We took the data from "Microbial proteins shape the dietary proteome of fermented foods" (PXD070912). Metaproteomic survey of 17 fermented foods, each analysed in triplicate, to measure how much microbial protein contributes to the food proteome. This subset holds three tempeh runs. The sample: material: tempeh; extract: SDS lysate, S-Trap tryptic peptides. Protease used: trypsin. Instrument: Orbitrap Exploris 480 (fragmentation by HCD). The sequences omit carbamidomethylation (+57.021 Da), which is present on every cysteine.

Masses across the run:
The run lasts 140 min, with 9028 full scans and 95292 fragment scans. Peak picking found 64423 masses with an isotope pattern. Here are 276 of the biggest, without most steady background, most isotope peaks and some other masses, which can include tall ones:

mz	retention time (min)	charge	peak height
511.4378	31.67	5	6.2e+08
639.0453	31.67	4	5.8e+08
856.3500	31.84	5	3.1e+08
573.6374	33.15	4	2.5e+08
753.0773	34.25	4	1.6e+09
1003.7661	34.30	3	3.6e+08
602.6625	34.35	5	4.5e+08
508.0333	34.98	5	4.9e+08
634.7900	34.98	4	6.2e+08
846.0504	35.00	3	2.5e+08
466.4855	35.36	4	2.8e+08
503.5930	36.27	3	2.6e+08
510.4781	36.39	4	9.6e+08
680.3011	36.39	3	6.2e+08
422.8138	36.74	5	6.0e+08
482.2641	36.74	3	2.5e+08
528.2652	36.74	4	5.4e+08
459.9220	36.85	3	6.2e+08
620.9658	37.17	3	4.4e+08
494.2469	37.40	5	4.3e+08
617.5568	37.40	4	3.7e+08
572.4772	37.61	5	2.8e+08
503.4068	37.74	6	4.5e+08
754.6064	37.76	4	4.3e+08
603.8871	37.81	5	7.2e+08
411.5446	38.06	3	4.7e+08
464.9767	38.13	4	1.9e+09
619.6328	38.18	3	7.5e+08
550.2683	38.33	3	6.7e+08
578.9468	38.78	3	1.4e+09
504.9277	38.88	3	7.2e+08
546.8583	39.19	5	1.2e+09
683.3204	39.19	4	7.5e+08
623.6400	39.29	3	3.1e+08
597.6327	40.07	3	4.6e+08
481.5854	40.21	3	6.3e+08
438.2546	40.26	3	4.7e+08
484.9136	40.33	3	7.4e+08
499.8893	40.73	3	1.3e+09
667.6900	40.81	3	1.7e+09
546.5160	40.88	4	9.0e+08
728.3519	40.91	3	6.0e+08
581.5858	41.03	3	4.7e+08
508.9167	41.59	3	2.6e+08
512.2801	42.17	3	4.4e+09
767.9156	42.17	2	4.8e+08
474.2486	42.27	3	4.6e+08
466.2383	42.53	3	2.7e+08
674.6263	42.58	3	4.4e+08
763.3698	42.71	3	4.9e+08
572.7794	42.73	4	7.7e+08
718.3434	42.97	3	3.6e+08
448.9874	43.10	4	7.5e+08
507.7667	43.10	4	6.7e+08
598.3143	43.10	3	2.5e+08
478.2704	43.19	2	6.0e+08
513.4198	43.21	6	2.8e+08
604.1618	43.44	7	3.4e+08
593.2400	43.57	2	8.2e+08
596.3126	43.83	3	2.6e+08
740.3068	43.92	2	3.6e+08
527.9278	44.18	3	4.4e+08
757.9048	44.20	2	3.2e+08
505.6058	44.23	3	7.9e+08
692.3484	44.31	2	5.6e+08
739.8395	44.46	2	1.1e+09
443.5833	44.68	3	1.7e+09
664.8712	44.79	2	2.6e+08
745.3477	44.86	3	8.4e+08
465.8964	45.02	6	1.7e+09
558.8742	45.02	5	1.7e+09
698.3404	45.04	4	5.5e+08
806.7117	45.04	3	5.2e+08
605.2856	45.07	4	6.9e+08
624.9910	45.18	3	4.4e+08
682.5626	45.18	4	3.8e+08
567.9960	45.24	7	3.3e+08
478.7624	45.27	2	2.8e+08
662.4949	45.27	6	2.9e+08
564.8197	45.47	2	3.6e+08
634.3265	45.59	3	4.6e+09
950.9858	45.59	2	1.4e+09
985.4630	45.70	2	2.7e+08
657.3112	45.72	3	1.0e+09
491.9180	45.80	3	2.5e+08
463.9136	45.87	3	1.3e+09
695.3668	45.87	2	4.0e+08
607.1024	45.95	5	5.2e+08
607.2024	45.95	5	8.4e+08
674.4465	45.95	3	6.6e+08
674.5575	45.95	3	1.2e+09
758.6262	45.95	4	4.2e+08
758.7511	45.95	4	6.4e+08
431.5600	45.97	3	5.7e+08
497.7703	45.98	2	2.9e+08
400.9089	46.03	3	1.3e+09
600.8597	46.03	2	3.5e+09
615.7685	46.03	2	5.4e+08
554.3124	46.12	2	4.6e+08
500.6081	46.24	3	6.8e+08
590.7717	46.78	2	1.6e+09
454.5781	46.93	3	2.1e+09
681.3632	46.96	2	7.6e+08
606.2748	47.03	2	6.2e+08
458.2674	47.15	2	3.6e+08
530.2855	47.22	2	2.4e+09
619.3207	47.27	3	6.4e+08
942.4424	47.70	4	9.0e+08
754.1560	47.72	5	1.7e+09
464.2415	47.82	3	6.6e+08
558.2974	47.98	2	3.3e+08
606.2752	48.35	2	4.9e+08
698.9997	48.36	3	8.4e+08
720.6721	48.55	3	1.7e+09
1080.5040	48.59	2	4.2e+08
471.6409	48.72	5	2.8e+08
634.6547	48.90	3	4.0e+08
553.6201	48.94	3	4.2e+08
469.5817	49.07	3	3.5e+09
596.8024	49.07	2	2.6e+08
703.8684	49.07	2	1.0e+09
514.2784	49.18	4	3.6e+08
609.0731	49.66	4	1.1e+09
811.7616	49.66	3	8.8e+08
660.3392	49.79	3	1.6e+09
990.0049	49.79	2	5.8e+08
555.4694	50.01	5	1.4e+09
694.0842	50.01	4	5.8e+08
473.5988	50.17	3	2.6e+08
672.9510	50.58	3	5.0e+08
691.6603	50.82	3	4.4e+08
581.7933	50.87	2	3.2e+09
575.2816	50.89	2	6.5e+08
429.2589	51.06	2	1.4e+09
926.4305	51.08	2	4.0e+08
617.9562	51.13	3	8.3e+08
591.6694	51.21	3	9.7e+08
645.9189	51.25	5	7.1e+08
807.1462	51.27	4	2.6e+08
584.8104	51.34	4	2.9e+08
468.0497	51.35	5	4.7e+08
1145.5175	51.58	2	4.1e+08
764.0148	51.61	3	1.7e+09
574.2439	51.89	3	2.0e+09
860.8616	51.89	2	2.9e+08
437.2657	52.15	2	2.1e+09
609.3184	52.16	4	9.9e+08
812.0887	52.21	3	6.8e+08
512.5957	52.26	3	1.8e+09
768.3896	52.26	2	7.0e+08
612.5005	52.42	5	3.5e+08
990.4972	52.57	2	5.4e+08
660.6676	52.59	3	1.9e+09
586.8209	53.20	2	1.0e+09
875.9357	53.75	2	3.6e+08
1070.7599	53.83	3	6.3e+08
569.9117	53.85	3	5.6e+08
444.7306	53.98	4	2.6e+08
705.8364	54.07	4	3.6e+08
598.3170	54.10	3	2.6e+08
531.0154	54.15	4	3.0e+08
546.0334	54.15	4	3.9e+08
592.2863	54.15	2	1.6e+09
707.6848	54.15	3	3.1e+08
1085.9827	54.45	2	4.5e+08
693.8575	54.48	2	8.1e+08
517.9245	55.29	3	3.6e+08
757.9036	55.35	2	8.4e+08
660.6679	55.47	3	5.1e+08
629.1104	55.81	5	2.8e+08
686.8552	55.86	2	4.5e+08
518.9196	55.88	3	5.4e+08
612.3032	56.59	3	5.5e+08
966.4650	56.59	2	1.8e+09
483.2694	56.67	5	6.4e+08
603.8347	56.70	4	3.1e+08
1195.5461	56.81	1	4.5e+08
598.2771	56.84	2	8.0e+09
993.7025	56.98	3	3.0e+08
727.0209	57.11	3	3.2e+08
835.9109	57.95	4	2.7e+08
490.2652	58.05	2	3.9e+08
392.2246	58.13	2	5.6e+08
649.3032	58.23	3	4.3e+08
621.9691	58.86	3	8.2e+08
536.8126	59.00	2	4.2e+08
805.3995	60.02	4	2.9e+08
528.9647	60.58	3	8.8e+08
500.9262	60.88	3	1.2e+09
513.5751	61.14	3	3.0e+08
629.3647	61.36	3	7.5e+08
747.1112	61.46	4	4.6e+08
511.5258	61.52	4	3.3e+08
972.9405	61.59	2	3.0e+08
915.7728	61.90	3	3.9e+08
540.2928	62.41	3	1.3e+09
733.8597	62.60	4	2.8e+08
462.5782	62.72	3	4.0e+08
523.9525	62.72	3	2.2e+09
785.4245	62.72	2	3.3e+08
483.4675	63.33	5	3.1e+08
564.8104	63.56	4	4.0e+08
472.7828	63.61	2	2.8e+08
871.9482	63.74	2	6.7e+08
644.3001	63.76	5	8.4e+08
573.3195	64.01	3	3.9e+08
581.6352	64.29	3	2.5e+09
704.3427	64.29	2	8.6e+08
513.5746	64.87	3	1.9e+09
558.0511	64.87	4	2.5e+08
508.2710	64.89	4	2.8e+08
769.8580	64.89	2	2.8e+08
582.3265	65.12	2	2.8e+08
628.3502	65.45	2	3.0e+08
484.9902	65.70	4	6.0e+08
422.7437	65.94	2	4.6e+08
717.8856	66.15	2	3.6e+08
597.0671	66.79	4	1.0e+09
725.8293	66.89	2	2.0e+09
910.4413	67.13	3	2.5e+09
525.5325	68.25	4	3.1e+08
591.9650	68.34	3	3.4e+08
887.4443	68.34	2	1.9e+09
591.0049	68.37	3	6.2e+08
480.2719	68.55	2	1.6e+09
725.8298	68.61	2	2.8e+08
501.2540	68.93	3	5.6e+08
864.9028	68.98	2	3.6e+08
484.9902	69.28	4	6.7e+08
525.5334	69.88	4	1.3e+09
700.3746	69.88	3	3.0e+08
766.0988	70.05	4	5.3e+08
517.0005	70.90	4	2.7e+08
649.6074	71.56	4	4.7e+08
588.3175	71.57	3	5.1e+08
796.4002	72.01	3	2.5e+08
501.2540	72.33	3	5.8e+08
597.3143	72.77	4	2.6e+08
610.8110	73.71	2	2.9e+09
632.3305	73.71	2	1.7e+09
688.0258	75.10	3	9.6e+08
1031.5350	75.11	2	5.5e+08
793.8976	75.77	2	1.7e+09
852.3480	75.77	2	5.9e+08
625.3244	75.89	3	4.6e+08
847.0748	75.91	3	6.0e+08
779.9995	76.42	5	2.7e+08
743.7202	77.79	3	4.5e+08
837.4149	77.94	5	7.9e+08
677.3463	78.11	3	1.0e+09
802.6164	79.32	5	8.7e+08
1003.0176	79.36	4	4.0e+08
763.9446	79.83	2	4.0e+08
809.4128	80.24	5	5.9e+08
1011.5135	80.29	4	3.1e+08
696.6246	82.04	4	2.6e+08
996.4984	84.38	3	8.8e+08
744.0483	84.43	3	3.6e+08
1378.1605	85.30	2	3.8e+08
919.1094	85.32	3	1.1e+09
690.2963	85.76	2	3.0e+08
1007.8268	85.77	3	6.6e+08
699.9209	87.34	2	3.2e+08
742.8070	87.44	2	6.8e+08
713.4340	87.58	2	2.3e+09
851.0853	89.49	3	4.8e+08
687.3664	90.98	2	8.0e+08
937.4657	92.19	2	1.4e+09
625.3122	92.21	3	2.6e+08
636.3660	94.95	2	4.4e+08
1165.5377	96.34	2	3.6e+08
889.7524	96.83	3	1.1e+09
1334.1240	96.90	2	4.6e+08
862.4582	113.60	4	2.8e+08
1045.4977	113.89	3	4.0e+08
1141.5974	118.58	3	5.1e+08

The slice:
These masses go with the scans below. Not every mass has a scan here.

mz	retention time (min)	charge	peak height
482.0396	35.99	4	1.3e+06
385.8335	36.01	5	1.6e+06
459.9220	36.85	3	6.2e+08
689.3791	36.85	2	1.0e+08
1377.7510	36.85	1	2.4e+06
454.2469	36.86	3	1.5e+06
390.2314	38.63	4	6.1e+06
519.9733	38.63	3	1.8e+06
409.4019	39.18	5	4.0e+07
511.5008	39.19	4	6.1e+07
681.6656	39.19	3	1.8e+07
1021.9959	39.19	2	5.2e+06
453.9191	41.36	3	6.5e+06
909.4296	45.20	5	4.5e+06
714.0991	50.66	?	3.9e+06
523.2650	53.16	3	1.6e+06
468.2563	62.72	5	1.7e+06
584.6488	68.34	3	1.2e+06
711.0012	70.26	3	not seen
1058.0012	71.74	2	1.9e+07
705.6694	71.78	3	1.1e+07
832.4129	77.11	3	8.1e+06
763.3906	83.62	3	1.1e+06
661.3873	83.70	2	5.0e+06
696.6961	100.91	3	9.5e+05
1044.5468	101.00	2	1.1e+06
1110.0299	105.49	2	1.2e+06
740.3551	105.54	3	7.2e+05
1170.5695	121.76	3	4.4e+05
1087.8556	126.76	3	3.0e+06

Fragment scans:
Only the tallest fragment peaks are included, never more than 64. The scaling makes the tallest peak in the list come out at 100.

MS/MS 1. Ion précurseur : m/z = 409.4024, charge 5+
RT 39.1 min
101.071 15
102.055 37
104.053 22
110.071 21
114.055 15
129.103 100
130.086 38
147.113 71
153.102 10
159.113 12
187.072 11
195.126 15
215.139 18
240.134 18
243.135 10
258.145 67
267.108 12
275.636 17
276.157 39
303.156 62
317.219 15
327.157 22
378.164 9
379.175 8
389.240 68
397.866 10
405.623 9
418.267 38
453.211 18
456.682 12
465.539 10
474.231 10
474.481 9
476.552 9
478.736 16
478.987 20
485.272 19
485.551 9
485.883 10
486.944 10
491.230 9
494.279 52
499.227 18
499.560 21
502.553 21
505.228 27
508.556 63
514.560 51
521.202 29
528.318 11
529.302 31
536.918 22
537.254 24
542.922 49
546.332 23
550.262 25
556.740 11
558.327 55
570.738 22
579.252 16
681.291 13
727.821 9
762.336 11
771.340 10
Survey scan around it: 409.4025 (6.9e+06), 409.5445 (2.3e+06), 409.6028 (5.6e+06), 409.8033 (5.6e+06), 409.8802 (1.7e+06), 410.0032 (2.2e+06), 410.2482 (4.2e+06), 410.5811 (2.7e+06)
Best match: (ac)-AEHHEHEEVKGESLLEK
Match confidence: 98%
Not ruled out: none
Explained peaks: imm E = 102.055; imm H = 110.071; b(1) = 114.055; y(1)-H2O = 129.103; y(1)-NH3 = 130.086; y(1) = 147.113; y(3)++ = 195.126; y(2)-H2O = 258.145; y(2) = 276.157; y(3) = 389.240; b(7)++ = 456.682; b(12)+++ = 485.551; b(12)+++ 13C = 485.883; b(13)+++ = 514.560; b(8)++ = 521.202; b(9)++ = 570.738; b(12)++ = 727.821; b(13)-H2O++ = 762.336; b(13)++ = 771.340
Likely co-fragmented peptide: SVHEPMQTGLK, charge 3, m/z 409.54; its peaks: y(3) = 317.219; y(4) = 418.267; b(4) = 453.211; b(5) = 550.262

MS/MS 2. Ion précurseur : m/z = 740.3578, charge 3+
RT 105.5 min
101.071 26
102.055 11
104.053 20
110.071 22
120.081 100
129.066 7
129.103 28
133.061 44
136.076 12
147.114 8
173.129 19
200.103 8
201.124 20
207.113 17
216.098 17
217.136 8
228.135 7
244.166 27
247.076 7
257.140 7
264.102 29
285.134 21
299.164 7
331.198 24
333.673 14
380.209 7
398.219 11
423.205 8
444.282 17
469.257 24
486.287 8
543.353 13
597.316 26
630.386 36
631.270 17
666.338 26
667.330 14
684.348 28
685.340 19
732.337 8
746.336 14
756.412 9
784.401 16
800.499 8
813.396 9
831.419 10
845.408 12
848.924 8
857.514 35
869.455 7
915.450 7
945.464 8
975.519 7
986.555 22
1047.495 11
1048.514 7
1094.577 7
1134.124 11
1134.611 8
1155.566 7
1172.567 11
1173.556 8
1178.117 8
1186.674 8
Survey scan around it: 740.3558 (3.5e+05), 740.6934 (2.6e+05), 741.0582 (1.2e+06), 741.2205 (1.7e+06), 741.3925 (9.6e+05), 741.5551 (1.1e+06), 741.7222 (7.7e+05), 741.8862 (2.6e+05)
Best match: ISGEDLMVQAQPGVTCLGVMN
Match confidence: 90%
Not ruled out: none
Explained peaks: imm Q = 101.071; imm E = 102.055; imm M = 104.053; y(1) = 133.061; a(2) = 173.129; b(2) = 201.124; y(2)-NH3 = 247.076; y(2) = 264.102; b(7) = 746.336; b(8) = 845.408; y(10) = 1047.495; b(11) = 1172.567

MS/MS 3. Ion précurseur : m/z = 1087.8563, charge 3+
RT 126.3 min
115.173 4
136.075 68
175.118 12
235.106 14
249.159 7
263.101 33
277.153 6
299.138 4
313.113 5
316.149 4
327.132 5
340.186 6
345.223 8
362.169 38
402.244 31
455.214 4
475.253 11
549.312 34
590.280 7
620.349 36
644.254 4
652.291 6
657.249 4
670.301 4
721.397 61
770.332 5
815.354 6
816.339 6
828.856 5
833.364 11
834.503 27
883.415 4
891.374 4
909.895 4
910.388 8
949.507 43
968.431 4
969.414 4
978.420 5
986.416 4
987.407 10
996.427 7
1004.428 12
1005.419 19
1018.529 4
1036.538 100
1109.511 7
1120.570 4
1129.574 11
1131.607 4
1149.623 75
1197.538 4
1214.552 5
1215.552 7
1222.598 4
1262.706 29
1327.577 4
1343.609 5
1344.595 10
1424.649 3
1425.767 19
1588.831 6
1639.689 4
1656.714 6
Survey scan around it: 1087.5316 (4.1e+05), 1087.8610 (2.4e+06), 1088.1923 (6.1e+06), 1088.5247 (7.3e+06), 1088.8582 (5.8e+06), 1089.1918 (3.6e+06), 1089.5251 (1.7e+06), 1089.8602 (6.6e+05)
Best match: unassigned

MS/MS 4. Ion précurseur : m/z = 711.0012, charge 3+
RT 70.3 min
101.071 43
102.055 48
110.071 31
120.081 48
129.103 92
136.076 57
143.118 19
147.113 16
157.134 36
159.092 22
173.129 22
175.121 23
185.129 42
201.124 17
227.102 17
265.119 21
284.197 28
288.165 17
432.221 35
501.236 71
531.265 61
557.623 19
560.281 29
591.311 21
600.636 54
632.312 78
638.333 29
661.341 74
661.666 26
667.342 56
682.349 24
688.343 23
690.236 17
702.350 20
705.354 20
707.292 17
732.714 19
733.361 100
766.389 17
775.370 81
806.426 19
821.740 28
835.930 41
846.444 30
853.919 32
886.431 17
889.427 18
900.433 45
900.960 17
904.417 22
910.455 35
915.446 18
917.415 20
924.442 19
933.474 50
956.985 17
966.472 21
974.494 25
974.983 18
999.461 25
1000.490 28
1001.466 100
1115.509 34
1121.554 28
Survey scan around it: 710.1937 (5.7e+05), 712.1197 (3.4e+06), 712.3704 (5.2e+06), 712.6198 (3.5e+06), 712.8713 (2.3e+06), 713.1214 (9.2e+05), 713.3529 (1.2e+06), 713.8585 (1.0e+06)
Best match: YEGNWGPLVNPESQQGSP(ox)R
Match confidence: 90%
Not ruled out: none
Explained peaks: imm Q = 101.071; imm E = 102.055; imm Y = 136.076; imm W = 159.092; y(1) = 175.121; a(2) = 265.119; y(2) = 288.165; y(4) = 432.221; y(9)++ = 501.236; y(5) = 560.281; y(6) = 688.343; y(7) = 775.370; a(8) = 889.427; y(8) = 904.417; b(8) = 917.415; b(9)-NH3 = 999.461; y(9) = 1001.466; y(10) = 1115.509

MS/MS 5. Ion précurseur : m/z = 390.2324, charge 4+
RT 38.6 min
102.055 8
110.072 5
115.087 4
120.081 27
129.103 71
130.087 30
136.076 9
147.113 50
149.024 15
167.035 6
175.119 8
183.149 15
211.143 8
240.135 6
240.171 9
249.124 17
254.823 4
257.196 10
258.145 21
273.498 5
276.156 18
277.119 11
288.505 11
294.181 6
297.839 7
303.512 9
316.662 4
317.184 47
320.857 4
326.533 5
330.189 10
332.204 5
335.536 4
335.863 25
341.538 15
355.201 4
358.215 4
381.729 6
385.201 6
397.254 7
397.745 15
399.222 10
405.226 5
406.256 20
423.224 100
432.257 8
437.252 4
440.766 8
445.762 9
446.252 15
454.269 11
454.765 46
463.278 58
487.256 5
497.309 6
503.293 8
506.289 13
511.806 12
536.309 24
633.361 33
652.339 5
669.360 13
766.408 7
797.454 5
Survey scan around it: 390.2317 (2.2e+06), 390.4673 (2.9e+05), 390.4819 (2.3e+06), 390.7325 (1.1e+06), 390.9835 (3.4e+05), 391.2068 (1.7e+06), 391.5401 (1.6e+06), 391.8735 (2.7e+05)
Best match: KKPEKVTNPLFEK
Match confidence: 99%
Not ruled out: none
Explained peaks: imm E = 102.055; imm F = 120.081; b(2)++ = 129.103; y(1)-NH3 = 130.087; y(1) = 147.113; int(PL-CO) = 183.149; int(PL) = 211.143; b(2)-NH3 = 240.171; int(FE-CO) = 249.124; b(2) = 257.196; y(2)-H2O = 258.145; y(2) = 276.156; int(FE) = 277.119; y(5)++ = 317.184; b(9)+++ = 341.538; int(KPE) = 355.201; int(PLF) = 358.215; b(7)-H2O++ = 397.254; b(7)-NH3++ = 397.745; b(7)++ = 406.256; y(3) = 423.224; b(8)-H2O++ = 454.269; b(8)-NH3++ = 454.765; b(8)++ = 463.278; int(PLFE) = 487.256; b(9)-NH3++ = 503.293; b(9)++ = 511.806; y(4) = 536.309; y(5) = 633.361; int(PEKVTN) = 669.360

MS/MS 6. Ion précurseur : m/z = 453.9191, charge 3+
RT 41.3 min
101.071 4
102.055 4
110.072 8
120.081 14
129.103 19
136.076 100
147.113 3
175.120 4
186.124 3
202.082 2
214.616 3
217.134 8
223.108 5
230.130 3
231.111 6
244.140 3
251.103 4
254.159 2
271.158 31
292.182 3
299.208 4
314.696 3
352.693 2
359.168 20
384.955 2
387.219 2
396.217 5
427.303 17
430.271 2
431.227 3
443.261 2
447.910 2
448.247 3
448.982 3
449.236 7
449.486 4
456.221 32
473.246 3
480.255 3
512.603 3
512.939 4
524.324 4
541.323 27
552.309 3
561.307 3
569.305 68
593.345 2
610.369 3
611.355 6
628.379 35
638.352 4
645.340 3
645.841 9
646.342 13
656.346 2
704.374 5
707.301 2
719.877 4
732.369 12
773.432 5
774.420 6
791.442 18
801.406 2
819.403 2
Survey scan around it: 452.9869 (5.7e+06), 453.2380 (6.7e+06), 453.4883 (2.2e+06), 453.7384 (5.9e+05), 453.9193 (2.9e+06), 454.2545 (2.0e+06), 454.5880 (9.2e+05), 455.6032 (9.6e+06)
Best match: no reliable match

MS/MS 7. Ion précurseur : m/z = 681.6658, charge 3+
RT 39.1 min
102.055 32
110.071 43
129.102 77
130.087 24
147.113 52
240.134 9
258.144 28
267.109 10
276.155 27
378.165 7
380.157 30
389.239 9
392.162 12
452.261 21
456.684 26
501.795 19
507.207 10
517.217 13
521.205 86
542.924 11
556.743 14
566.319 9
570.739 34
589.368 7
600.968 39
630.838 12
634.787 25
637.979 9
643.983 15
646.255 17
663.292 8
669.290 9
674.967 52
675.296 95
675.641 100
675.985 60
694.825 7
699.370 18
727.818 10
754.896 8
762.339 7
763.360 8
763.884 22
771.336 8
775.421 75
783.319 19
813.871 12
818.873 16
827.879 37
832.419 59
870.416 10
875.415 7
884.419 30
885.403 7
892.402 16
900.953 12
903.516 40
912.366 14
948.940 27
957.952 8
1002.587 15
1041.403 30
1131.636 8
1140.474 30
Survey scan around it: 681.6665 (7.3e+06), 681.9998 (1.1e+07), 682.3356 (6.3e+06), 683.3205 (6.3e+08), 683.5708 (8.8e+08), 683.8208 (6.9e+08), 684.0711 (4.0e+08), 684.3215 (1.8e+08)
Same neutral mass as scan 1, at another charge and at about the same time. Shared peaks include that scan's b(7)++, b(8)++, b(9)++, b(12)++, b(13)++, y(1), y(2) and y(3).
Best match: (ac)-AEHHEHEEVKGESLLEK
Match confidence: 99%
Not ruled out: none
Explained peaks: imm E = 102.055; imm H = 110.071; y(1)-H2O = 129.102; y(1)-NH3 = 130.087; y(1) = 147.113; y(2)-H2O = 258.144; int(EH) = 267.109; y(2) = 276.155; b(3) = 380.157; y(3) = 389.239; b(6)++ = 392.162; y(8)++ = 452.261; b(7)++ = 456.684; y(9)++ = 501.795; b(4) = 517.217; b(8)++ = 521.205; y(10)++ = 566.319; b(9)++ = 570.739; y(15)+++ = 600.968; y(11)++ = 630.838; b(10)++ = 634.787; y(16)+++ = 643.983; b(5) = 646.255; b(11)++ = 663.292; parent-NH3+++ = 675.985; y(12)++ = 699.370; b(12)++ = 727.818; y(13)++ = 763.884; b(13)++ = 771.336; y(7) = 775.421; b(6) = 783.319; b(14)-H2O++ = 818.873; b(14)++ = 827.879; y(14)++ = 832.419; b(15)-H2O++ = 875.415; b(15)++ = 884.419; y(15)++ = 900.953; y(8) = 903.516; b(7) = 912.366; b(16)++ = 948.940; y(9) = 1002.587; b(8) = 1041.403; y(10) = 1131.636; b(9) = 1140.474

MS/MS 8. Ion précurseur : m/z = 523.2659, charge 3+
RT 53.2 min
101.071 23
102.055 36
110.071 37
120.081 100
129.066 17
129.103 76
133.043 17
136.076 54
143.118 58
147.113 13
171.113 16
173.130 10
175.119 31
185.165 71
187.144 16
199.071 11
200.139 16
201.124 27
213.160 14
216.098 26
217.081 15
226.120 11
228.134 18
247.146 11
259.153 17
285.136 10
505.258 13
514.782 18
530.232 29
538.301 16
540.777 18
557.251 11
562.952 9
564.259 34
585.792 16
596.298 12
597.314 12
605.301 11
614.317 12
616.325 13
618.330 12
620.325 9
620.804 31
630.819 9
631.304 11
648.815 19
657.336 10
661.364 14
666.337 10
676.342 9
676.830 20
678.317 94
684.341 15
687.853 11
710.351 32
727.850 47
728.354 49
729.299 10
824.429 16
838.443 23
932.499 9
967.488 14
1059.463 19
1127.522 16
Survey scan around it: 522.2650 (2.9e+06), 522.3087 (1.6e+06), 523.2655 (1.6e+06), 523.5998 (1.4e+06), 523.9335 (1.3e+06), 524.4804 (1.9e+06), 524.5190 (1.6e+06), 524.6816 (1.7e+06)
Best match: IVDICEKGDSYIR
Match confidence: 50%
Not ruled out: IVDLCEKGDSYIR (50%)
Leucine and isoleucine cannot be told apart here.
Explained peaks, assuming the first: imm E = 102.055; imm C(cam) = 133.043; imm Y = 136.076; y(1) = 175.119; a(2) = 185.165; b(2) = 213.160; y(4) = 538.301; y(9)++ = 564.259; y(10)++ = 620.804; y(11)++ = 678.317; y(6) = 710.351; y(12)++ = 727.850; y(12)++ 13C = 728.354; y(7) = 838.443; y(8) = 967.488; y(9) = 1127.522

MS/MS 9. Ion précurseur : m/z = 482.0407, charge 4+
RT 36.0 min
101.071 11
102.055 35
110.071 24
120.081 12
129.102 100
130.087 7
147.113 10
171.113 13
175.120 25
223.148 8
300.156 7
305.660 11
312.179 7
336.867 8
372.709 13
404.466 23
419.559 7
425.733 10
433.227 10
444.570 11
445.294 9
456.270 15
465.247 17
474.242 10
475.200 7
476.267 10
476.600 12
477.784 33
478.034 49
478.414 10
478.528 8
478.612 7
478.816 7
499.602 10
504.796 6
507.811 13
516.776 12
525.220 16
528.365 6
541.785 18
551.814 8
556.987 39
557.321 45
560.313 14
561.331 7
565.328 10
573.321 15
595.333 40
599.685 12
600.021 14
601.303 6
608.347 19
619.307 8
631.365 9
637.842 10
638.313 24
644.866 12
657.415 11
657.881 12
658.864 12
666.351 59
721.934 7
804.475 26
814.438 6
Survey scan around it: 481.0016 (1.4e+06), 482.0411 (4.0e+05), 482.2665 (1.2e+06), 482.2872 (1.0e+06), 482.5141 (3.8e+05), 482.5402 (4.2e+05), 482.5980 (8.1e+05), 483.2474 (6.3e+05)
Best match: KKPEKVSNPLFEKRPK
Match confidence: 99%
Not ruled out: none
Explained peaks: imm E = 102.055; imm F = 120.081; b(2)++ = 129.102; y(1)-NH3 = 130.087; y(1) = 147.113; b(9)+++ = 336.867; b(8)++ = 456.270; parent-NH3++++ = 477.784; parent-NH3++++ 13C = 478.034; b(9)++ = 504.796; y(8)++ = 507.811; y(4) = 528.365; y(14)+++ = 556.987; y(14)+++ 13C = 557.321; y(15)+++ = 599.685; y(15)+++ 13C = 600.021; y(10)++ = 608.347; y(11)++ = 657.881; y(12)++ = 721.934; y(6) = 804.475

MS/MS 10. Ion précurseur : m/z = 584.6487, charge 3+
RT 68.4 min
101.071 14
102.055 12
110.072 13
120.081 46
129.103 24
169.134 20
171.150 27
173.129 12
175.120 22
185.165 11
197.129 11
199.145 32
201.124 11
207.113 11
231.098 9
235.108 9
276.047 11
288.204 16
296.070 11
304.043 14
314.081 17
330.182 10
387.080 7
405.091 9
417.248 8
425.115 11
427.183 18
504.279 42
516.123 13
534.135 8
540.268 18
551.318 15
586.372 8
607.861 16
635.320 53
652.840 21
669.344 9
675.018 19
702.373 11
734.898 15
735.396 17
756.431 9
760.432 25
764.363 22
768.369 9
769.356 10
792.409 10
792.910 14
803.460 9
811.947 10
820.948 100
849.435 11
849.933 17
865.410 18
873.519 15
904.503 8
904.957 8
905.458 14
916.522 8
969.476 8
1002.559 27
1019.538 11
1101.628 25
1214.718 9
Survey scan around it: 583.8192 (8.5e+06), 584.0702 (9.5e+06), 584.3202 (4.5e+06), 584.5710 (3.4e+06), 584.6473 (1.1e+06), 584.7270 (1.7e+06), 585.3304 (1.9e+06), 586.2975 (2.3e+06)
Best match: FSLVGEVDTGAIEKSAK via the M+1 peak
Match confidence: 90%
Not ruled out: none
Explained peaks: imm E = 102.055; imm F = 120.081; y(1)-H2O = 129.103; y(2)-NH3 = 201.124; a(2) = 207.113; b(2) = 235.108; b(3)-H2O = 330.182; b(5) = 504.279; y(13)++ = 652.840; y(14)++ = 702.373; y(8) = 803.460; y(9) = 904.503; y(10) = 1019.538

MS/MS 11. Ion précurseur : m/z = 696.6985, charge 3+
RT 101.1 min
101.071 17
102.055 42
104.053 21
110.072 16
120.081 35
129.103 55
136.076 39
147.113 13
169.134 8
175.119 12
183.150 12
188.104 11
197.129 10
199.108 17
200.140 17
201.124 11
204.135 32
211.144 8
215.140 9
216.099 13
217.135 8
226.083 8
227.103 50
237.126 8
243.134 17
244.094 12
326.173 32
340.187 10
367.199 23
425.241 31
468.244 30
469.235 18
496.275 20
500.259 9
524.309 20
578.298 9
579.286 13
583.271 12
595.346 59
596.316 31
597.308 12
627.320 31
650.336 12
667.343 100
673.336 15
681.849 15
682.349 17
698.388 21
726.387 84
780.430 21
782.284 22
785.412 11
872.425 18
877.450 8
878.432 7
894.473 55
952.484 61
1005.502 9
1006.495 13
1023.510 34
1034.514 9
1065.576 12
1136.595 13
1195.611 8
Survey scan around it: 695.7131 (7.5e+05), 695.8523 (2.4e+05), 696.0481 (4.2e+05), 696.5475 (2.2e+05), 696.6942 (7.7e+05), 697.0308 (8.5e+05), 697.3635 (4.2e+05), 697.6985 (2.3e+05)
Best match: VPEVVAMPELENLAQTYGK
Match confidence: 99%
Not ruled out: none
Explained peaks: imm Q = 101.071; imm E = 102.055; imm M = 104.053; y(1)-H2O = 129.103; imm Y = 136.076; y(1) = 147.113; a(2) = 169.134; b(2) = 197.129; int(PE-CO) = 199.108; y(2) = 204.135; int(EL-CO) = 215.140; int(EN-CO) = 216.099; int(EN-H2O) = 226.083; int(PE) = 227.103; int(EL) = 243.134; int(EN) = 244.094; b(3) = 326.173; int(PEL) = 340.187; y(3) = 367.199; b(4) = 425.241; y(4) = 468.244; int(PEVVA) = 496.275; b(5) = 524.309; y(5)-H2O = 578.298; int(PELEN) = 583.271; b(6) = 595.346; int(PEVVAM) = 627.320; y(6) = 667.343; y(12)-NH3++ = 673.336; y(12)++ = 681.849; y(12)++ 13C = 682.349; a(7) = 698.388; b(7) = 726.387; y(7) = 780.430; y(8)-NH3 = 877.450; y(8) = 894.473; b(9) = 952.484; y(9)-H2O = 1005.502; y(9)-NH3 = 1006.495; y(9) = 1023.510; b(10) = 1065.576; y(10) = 1136.595

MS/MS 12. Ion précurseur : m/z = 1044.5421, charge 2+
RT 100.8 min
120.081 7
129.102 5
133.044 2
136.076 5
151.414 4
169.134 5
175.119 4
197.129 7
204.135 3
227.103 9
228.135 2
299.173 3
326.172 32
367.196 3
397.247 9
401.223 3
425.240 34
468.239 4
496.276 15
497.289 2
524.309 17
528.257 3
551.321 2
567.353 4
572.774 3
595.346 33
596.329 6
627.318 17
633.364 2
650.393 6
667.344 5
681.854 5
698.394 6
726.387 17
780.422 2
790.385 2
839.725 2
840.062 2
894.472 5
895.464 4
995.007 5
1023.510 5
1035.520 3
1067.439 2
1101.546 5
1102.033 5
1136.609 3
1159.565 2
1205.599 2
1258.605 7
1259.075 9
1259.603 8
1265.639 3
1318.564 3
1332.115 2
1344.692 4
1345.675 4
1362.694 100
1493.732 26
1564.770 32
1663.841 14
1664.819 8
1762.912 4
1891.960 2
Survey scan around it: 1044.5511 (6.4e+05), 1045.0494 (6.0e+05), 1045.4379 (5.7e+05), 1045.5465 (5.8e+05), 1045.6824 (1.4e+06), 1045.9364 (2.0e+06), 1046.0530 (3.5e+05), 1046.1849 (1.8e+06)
Same neutral mass as scan 11, in a different charge state and at about the same time. The peaks in common include that scan's b(7), y(2), y(3), y(6), y(7), y(8), y(9) and y(12)++.
Best match: VPEVVAMPELENLAQTYGK
Match confidence: 99%
Not ruled out: none
Explained peaks: y(1)-H2O = 129.102; imm Y = 136.076; a(2) = 169.134; b(2) = 197.129; y(2) = 204.135; int(PE) = 227.103; int(NL) = 228.135; int(NLA) = 299.173; b(3) = 326.172; y(3) = 367.196; a(4) = 397.247; int(VVAM) = 401.223; b(4) = 425.240; int(PEVVA) = 496.276; b(5) = 524.309; a(6) = 567.353; b(6) = 595.346; int(PEVVAM) = 627.318; y(6) = 667.344; y(12)++ = 681.854; a(7) = 698.394; b(7) = 726.387; y(7) = 780.422; y(8) = 894.472; y(18)++ = 995.007; y(9) = 1023.510; y(11) = 1265.639; y(12)-H2O = 1344.692; y(12)-NH3 = 1345.675; y(12) = 1362.694; y(13) = 1493.732; y(14) = 1564.770; y(15) = 1663.841; y(16) = 1762.912; y(17) = 1891.960

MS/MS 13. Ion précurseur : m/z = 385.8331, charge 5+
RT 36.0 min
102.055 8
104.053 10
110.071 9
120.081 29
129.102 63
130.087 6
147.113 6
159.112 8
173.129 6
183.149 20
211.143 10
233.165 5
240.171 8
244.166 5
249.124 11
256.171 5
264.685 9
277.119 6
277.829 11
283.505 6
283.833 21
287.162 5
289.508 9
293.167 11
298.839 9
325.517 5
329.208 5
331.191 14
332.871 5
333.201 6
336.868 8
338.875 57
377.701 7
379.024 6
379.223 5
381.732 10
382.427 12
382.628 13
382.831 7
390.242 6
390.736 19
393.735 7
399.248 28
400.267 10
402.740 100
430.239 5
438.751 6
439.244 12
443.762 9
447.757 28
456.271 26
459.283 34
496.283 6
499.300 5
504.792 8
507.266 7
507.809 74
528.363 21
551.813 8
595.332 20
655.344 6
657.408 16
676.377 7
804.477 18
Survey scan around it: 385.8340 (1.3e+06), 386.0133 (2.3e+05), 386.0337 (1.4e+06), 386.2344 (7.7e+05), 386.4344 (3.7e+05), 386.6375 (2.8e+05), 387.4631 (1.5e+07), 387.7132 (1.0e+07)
The same neutral mass as scan 9, at another charge and at about the same time. Shared peaks include that scan's b(2)++, b(8)++, b(9)++, b(9)+++, y(1), y(4), y(6) and y(8)++.
Best match: KKPEKVSNPLFEKRPK
Match confidence: 99%
Not ruled out: none
Explained peaks: imm E = 102.055; imm F = 120.081; b(2)++ = 129.102; y(1)-NH3 = 130.087; y(1) = 147.113; int(PL-CO) = 183.149; int(PL) = 211.143; b(2)-NH3 = 240.171; y(2) = 244.166; int(FE-CO) = 249.124; y(4)-NH3++ = 256.171; y(4)++ = 264.685; int(FE) = 277.119; y(5)++ = 329.208; b(9)+++ = 336.868; y(8)+++ = 338.875; parent-NH3^5 = 382.427; parent-NH3^5 13C = 382.628; parent-NH3^5 13C2 = 382.831; b(7)-H2O++ = 390.242; b(7)-NH3++ = 390.736; y(6)-H2O++ = 393.735; b(7)++ = 399.248; y(3) = 400.267; y(6)++ = 402.740; b(8)-NH3++ = 447.757; b(8)++ = 456.271; y(7)++ = 459.283; b(9)-NH3++ = 496.283; y(8)-NH3++ = 499.300; b(9)++ = 504.792; y(8)++ = 507.809; y(4) = 528.363; int(PEKVSN) = 655.344; y(5) = 657.408; y(6) = 804.477

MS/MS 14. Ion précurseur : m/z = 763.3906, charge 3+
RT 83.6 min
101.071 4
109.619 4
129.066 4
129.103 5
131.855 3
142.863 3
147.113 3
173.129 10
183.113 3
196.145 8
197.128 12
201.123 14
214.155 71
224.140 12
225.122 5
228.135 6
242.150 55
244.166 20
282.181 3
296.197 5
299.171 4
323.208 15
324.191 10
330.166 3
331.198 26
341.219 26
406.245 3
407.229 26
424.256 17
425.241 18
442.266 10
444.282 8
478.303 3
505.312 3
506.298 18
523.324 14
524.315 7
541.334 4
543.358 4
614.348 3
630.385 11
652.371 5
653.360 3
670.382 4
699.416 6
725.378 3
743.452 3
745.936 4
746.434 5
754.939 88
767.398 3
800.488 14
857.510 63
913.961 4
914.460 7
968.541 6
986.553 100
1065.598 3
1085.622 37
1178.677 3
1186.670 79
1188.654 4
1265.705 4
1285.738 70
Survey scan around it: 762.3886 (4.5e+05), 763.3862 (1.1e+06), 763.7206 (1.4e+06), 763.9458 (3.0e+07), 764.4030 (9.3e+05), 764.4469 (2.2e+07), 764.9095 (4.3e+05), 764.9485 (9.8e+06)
Best match: no confident match
A peptide near this m/z would explain some peaks: QIVTVEGGLSVISPK, charge 2, m/z 763.95; its peaks: y(1) = 147.113; b(2) = 242.150; y(2) = 244.166; y(3) = 331.198; b(3) = 341.219; b(4) = 442.266; y(4) = 444.282; b(5) = 541.334; y(6) = 630.385; b(6) = 670.382; y(8) = 800.488; y(9) = 857.510; y(10) = 986.553; y(11) = 1085.622; y(12) = 1186.670; y(13) = 1285.738

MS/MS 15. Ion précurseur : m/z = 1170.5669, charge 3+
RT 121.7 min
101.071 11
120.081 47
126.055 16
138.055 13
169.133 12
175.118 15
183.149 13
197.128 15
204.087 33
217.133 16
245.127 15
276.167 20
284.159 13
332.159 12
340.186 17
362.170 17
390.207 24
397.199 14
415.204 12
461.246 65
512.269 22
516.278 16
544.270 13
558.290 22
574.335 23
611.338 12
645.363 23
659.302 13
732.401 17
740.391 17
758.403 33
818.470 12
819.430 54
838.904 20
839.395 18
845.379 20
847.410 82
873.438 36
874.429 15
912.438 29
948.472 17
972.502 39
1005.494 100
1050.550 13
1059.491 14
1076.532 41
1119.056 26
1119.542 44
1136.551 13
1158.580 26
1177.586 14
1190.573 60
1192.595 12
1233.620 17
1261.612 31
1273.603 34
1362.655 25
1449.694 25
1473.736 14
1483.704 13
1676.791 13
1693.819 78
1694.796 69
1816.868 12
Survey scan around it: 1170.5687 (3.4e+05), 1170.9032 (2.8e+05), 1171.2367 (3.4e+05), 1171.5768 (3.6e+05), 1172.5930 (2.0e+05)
Best match: VFDPVSLDVWDPLEGFPFSTANAGESSAIANTR
Match confidence: 99%
Not ruled out: none
Explained peaks: imm F = 120.081; int(PV-CO) = 169.133; y(1) = 175.118; int(PV) = 197.128; int(FP-CO) = 217.133; int(FP) = 245.127; y(2) = 276.167; int(PVS) = 284.159; int(PFS) = 332.159; int(PLE) = 340.186; b(3) = 362.170; y(3) = 390.207; y(4) = 461.246; int(PVSLD) = 512.269; b(5) = 558.290; y(5) = 574.335; int(PVSLDV) = 611.338; y(6) = 645.363; y(7) = 732.401; b(7)-H2O = 740.391; b(7) = 758.403; y(8) = 819.430; y(17)-NH3++ = 838.904; y(17)++ = 847.410; b(8) = 873.438; y(18)-NH3++ = 912.438; y(9) = 948.472; b(9) = 972.502; y(10) = 1005.494; y(11)-NH3 = 1059.491; y(11) = 1076.532; y(22)++ = 1119.056; b(10) = 1158.580; y(12) = 1190.573; y(13) = 1261.612; b(11) = 1273.603; y(14) = 1362.655; y(15) = 1449.694; y(17)-NH3 = 1676.791; y(17) = 1693.819; b(16) = 1816.868

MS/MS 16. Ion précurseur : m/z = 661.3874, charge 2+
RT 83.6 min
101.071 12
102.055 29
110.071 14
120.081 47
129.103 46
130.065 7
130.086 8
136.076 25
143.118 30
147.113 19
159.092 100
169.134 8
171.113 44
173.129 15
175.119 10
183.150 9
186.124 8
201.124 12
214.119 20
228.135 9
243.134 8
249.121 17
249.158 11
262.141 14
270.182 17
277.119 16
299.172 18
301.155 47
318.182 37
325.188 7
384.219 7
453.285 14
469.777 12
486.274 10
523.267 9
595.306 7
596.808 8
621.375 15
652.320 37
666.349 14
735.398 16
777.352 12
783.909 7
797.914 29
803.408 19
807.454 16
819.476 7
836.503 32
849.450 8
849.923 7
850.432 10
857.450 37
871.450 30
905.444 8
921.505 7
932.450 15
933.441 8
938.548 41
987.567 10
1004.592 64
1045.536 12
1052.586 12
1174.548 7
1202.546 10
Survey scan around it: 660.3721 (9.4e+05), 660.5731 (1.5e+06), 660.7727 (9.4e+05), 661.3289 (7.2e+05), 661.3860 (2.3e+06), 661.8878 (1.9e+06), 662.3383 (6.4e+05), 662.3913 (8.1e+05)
Best match: AVVNPLKNPAWL
Match confidence: 90%
Not ruled out: none
Explained peaks: a(2) = 143.118; imm W = 159.092; b(2) = 171.113; b(3) = 270.182; y(2) = 318.182; int(NPL) = 325.188; int(NPLK) = 453.285; y(8)++ = 469.777; y(4) = 486.274; int(PLKNPA) = 621.375; b(8)-NH3 = 819.476; b(8) = 836.503; y(8) = 938.548; b(10)-NH3 = 987.567; b(10) = 1004.592; y(9) = 1052.586

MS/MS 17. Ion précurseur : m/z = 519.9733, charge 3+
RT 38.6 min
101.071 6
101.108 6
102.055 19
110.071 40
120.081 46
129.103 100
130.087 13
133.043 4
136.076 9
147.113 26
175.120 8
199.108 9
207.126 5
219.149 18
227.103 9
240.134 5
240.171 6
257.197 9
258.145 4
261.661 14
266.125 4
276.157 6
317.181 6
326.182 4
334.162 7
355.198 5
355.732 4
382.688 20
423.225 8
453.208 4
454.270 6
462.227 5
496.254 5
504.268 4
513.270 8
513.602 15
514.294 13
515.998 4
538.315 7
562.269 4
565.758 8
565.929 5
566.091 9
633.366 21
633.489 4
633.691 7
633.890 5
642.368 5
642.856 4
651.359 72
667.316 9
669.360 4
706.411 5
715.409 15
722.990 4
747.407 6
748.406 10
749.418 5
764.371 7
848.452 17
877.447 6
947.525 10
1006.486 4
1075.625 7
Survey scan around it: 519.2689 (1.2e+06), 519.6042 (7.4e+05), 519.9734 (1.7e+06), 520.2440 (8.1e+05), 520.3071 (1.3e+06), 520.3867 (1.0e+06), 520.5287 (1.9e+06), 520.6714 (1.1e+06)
The same neutral mass as scan 5, at another charge and at about the same time. Recurring here: that scan's b(2), b(2)++, y(1), y(2), y(3), y(5) and y(5)++.
Best match: KKPEKVTNPLFEK
Match confidence: 99%
Not ruled out: none
Explained peaks: a(1) = 101.108; imm E = 102.055; imm F = 120.081; b(2)++ = 129.103; y(1)-NH3 = 130.087; y(1) = 147.113; int(PE-CO) = 199.108; int(PE) = 227.103; b(2)-NH3 = 240.171; b(2) = 257.197; y(2)-H2O = 258.145; y(2) = 276.157; y(5)++ = 317.181; int(KPE) = 355.198; b(6)++ = 355.732; y(3) = 423.225; b(8)-H2O++ = 454.270; parent-NH3+++ = 514.294; y(9)++ = 538.315; y(5) = 633.366; y(11)-NH3++ = 642.856; y(11)++ = 651.359; int(PEKVTN) = 669.360; b(12)++ = 706.411; y(12)++ = 715.409; y(6) = 747.407; y(7) = 848.452; y(8) = 947.525; y(9) = 1075.625

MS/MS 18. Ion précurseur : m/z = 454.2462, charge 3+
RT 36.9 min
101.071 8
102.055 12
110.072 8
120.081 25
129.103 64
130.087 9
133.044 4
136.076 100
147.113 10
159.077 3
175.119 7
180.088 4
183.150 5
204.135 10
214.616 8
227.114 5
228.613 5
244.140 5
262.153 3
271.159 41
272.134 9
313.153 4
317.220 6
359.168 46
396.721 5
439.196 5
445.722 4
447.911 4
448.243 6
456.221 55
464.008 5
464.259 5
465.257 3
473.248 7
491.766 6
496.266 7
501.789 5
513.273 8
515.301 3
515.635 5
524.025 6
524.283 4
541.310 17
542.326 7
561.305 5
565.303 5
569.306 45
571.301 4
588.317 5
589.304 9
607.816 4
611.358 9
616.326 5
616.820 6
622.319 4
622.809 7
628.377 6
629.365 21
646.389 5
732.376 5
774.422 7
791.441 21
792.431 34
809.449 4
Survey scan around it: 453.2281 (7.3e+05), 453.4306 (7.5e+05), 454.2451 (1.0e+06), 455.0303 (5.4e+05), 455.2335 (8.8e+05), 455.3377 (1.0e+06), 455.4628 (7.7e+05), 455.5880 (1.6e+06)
Best match: SRDPIYSN(-nh3)KLGK
Match confidence: 75%
Not ruled out: none
Explained peaks: y(1)-H2O = 129.103; y(1)-NH3 = 130.087; imm Y = 136.076; y(1) = 147.113; b(3)++ = 180.088; y(2) = 204.135; b(2)-NH3 = 227.114; b(4)++ = 228.613; b(2) = 244.140; int(RD) = 272.134; int(SN(-nh3)K) = 313.153; y(3) = 317.220; b(3) = 359.168; y(7)++ = 396.721; b(4)-NH3 = 439.196; parent-H2O+++ = 448.243; b(4) = 456.221; y(9)++ = 501.789; a(5) = 541.310; y(5) = 542.326; b(5) = 569.306; b(11)++ = 607.816; y(6)-H2O = 611.358; y(6) = 629.365; b(6) = 732.376; y(7)-H2O = 774.422; y(7) = 792.431

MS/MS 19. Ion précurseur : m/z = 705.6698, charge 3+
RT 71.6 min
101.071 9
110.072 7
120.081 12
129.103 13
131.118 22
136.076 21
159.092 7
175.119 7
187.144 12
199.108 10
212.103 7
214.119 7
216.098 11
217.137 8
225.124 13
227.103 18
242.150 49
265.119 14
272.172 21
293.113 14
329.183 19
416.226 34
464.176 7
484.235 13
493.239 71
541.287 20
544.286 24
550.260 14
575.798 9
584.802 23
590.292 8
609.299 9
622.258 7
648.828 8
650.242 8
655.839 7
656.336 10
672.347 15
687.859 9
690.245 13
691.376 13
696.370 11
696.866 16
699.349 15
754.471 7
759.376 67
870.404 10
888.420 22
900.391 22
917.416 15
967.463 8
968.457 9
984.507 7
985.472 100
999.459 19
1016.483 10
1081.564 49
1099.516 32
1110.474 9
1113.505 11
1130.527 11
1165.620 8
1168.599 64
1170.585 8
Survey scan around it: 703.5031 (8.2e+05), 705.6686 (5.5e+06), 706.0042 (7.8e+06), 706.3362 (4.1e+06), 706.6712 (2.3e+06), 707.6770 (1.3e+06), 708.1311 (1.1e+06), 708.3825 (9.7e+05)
Relative to scan 4, this peptide measures about 15.99 Da lighter. Shared peaks include that scan's b(8) and y(1). Shifted by that mass: that scan's y(2) to 272.172, y(4) to 416.226, y(5) to 544.286, y(6) to 672.347, y(7) to 759.376.
Best match: YEGNWGPLVNPESQQGSPR
Match confidence: 99%
Not ruled out: none
Explained peaks: imm Q = 101.071; imm Y = 136.076; imm W = 159.092; y(1) = 175.119; int(PE-CO) = 199.108; int(NP) = 212.103; int(VN) = 214.119; int(SQ) = 216.098; int(PE) = 227.103; a(2) = 265.119; y(2) = 272.172; b(2) = 293.113; y(4) = 416.226; b(4) = 464.176; y(9)-H2O++ = 484.235; y(9)++ = 493.239; y(5) = 544.286; y(10)++ = 550.260; y(12)++ = 656.336; y(6) = 672.347; y(7) = 759.376; y(8)-H2O = 870.404; y(8) = 888.420; b(8)-NH3 = 900.391; b(8) = 917.416; y(9)-H2O = 967.463; y(9) = 985.472; b(9)-NH3 = 999.459; b(9) = 1016.483; y(10) = 1099.516; b(10)-NH3 = 1113.505; b(10) = 1130.527

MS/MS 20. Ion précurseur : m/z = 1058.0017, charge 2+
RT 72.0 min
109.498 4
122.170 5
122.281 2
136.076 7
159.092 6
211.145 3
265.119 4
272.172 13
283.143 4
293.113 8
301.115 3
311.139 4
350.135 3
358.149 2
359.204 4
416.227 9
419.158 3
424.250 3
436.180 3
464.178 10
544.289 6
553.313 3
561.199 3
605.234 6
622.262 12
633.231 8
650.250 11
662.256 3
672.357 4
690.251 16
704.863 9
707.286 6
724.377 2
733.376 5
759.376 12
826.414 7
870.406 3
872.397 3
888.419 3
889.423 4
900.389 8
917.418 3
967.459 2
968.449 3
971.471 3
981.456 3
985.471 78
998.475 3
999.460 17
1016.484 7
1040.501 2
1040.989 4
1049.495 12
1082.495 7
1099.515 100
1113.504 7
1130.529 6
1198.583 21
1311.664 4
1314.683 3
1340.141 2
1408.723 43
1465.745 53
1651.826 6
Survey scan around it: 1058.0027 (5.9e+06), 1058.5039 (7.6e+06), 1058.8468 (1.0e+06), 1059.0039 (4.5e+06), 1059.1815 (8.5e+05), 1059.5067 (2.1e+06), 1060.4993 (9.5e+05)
The same neutral mass as scan 19, in a different charge state and at about the same time. Recurring here: scan 19's b(10), y(2), y(4), y(5), y(7), y(8), y(9) and y(10).
Best match: YEGNWGPLVNPESQQGSPR
Match confidence: 99%
Not ruled out: none
Explained peaks: imm Y = 136.076; imm W = 159.092; int(PL) = 211.145; a(2) = 265.119; y(2) = 272.172; b(2) = 293.113; int(EGN) = 301.115; b(3) = 350.135; int(GNW) = 358.149; y(3) = 359.204; y(4) = 416.227; a(4) = 436.180; b(4) = 464.178; y(5) = 544.289; b(5)-NH3 = 633.231; b(6)-NH3 = 690.251; y(13)++ = 704.863; b(6) = 707.286; y(14)++ = 733.376; y(7) = 759.376; y(15)++ = 826.414; y(8)-H2O = 870.406; y(8) = 888.419; a(8) = 889.423; b(8)-NH3 = 900.389; b(8) = 917.418; y(9)-H2O = 967.459; y(9)-NH3 = 968.449; y(9) = 985.471; b(9)-H2O = 998.475; b(9)-NH3 = 999.460; b(9) = 1016.484; parent-NH3++ = 1049.495; y(10)-NH3 = 1082.495; y(10) = 1099.515; b(10)-NH3 = 1113.504; b(10) = 1130.529; y(11) = 1198.583; y(12) = 1311.664; y(13) = 1408.723; y(14) = 1465.745; y(15) = 1651.826

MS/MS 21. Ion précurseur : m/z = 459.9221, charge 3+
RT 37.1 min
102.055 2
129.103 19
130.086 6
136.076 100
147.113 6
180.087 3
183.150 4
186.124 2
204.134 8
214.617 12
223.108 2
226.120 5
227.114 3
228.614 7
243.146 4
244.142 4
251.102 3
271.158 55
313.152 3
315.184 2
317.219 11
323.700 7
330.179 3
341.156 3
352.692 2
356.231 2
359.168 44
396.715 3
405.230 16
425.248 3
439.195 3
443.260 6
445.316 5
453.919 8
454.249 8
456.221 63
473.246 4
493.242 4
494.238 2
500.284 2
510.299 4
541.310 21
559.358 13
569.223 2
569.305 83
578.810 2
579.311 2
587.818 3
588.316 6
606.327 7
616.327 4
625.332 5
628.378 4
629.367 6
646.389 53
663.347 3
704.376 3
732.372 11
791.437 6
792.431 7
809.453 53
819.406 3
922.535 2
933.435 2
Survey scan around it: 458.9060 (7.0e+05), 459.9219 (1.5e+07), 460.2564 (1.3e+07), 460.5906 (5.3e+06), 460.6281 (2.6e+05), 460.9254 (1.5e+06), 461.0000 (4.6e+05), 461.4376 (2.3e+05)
Best match: SRDPIYSNKLGK
Match confidence: 99%
Not ruled out: none
Explained peaks: y(1)-H2O = 129.103; y(1)-NH3 = 130.086; imm Y = 136.076; y(1) = 147.113; b(3)++ = 180.087; y(2)-H2O = 186.124; y(2) = 204.134; int(YS-CO) = 223.108; b(2)-NH3 = 227.114; b(4)++ = 228.614; int(NK) = 243.146; b(2) = 244.142; int(YS) = 251.102; y(6)-NH3++ = 315.184; y(3) = 317.219; y(6)++ = 323.700; int(SNK) = 330.179; b(3)-H2O = 341.156; int(NKL) = 356.231; b(3) = 359.168; y(7)-NH3++ = 396.715; y(7)++ = 405.230; b(4)-NH3 = 439.195; int(SNKL) = 443.260; y(4) = 445.316; parent-H2O+++ = 453.919; parent-NH3+++ = 454.249; b(4) = 456.221; int(YSNK) = 493.242; y(9)++ = 510.299; a(5) = 541.310; y(5) = 559.358; b(5) = 569.305; b(10)-H2O++ = 578.810; b(10)-H2O++ 13C = 579.311; b(10)++ = 587.818; b(11)++ = 616.327; y(6)-H2O = 628.378; y(6)-NH3 = 629.367; y(6) = 646.389; a(6) = 704.376; b(6) = 732.372; y(7)-H2O = 791.437; y(7)-NH3 = 792.431; y(7) = 809.453; b(7) = 819.406; y(8) = 922.535; b(8) = 933.435

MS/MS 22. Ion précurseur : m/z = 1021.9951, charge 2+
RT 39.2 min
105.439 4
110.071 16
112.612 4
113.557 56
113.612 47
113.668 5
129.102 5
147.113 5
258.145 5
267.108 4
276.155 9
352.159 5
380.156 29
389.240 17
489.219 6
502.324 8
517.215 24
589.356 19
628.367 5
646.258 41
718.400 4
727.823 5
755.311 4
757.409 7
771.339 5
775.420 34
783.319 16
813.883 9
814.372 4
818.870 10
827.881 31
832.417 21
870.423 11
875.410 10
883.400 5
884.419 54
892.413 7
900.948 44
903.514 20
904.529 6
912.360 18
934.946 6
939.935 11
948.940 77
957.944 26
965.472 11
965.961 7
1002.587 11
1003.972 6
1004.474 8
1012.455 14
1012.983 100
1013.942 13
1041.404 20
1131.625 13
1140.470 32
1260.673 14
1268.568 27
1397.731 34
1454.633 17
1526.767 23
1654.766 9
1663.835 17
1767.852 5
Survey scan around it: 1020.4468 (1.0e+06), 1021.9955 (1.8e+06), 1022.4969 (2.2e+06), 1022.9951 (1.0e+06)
Same neutral mass as scan 1, at another charge and at about the same time. Recurring here: that scan's b(12)++, b(13)++, y(1), y(2) and y(3).
Best match: (ac)-AEHHEHEEVKGESLLEK
Match confidence: 99%
Not ruled out: none
Explained peaks: imm H = 110.071; y(1)-H2O = 129.102; y(1) = 147.113; y(2)-H2O = 258.145; int(EH) = 267.108; y(2) = 276.155; a(3) = 352.159; b(3) = 380.156; y(3) = 389.240; a(4) = 489.219; y(4) = 502.324; b(4) = 517.215; y(5) = 589.356; b(5) = 646.258; y(6) = 718.400; b(12)++ = 727.823; y(7)-H2O = 757.409; b(13)++ = 771.339; y(7) = 775.420; b(6) = 783.319; b(14)-H2O++ = 818.870; b(14)++ = 827.881; y(14)++ = 832.417; b(15)-H2O++ = 875.410; b(15)++ = 884.419; y(15)++ = 900.948; y(8) = 903.514; b(7) = 912.360; b(16)-H2O++ = 939.935; b(16)++ = 948.940; y(16)++ = 965.472; y(9) = 1002.587; parent-H2O++ = 1012.983; b(8) = 1041.404; y(10) = 1131.625; b(9) = 1140.470; y(11) = 1260.673; b(10) = 1268.568; y(12) = 1397.731; b(12) = 1454.633; y(13) = 1526.767; y(14) = 1663.835

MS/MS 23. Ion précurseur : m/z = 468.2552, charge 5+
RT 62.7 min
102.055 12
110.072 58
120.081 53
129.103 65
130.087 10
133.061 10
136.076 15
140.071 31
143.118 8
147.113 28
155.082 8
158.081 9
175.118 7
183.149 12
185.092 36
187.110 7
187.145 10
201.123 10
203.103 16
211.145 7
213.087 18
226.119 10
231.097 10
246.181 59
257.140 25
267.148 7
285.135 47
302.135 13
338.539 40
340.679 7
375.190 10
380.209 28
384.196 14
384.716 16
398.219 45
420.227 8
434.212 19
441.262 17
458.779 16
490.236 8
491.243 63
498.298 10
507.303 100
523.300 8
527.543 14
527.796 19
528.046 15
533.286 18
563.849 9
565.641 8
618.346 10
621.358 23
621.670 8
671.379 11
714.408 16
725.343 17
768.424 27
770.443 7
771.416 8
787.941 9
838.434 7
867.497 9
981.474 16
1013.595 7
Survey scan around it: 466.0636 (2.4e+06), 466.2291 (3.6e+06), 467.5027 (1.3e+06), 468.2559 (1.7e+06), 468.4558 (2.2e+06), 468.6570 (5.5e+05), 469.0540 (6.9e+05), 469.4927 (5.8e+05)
Best match: ETPQAHVFSVDLPGLKKEDVK
Match confidence: 99%
Not ruled out: none
Explained peaks: a(1) = 102.055; imm H = 110.072; imm F = 120.081; y(1)-H2O = 129.103; y(1)-NH3 = 130.087; y(1) = 147.113; int(PG) = 155.082; int(LP-CO) = 183.149; int(SV) = 187.110; a(2) = 203.103; int(LP) = 211.145; b(2)-H2O = 213.087; int(PQ) = 226.119; b(2) = 231.097; y(2) = 246.181; int(SVD) = 302.135; y(9)+++ = 338.539; int(PQAH) = 434.212; y(8)++ = 458.779; b(9)-H2O++ = 490.236; y(9)-H2O++ = 498.298; y(9)++ = 507.303; int(PQAHV) = 533.286; y(10)++ = 563.849; y(5) = 618.346; y(11)++ = 621.358; y(13)++ = 714.408; y(14)++ = 787.941; y(9) = 1013.595

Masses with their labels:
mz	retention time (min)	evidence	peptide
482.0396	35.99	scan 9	KKPEKVSNPLFEKRPK
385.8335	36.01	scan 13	KKPEKVSNPLFEKRPK
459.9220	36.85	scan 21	SRDPIYSNKLGK
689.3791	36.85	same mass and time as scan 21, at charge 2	SRDPIYSNKLGK
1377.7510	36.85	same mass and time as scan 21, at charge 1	SRDPIYSNKLGK
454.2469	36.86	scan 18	SRDPIYSN(-nh3)KLGK (uncertain)
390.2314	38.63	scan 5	KKPEKVTNPLFEK
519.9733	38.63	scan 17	KKPEKVTNPLFEK
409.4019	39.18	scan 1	(ac)-AEHHEHEEVKGESLLEK
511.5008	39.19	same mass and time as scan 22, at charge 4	(ac)-AEHHEHEEVKGESLLEK
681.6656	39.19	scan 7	(ac)-AEHHEHEEVKGESLLEK
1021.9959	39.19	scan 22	(ac)-AEHHEHEEVKGESLLEK
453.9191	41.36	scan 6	no label
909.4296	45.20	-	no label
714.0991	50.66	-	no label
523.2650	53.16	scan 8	IVDICEKGDSYIR (I or L uncertain)
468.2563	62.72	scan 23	ETPQAHVFSVDLPGLKKEDVK
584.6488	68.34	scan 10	FSLVGEVDTGAIEKSAK via the M+1 peak
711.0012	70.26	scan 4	YEGNWGPLVNPESQQGSP(ox)R
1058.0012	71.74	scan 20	YEGNWGPLVNPESQQGSPR
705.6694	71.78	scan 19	YEGNWGPLVNPESQQGSPR
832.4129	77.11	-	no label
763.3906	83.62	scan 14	no label
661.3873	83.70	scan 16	AVVNPLKNPAWL
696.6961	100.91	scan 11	VPEVVAMPELENLAQTYGK
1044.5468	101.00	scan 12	VPEVVAMPELENLAQTYGK
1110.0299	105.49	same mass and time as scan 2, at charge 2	ISGEDLMVQAQPGVTCLGVMN
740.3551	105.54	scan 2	ISGEDLMVQAQPGVTCLGVMN
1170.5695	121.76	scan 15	VFDPVSLDVWDPLEGFPFSTANAGESSAIANTR
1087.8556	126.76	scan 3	no label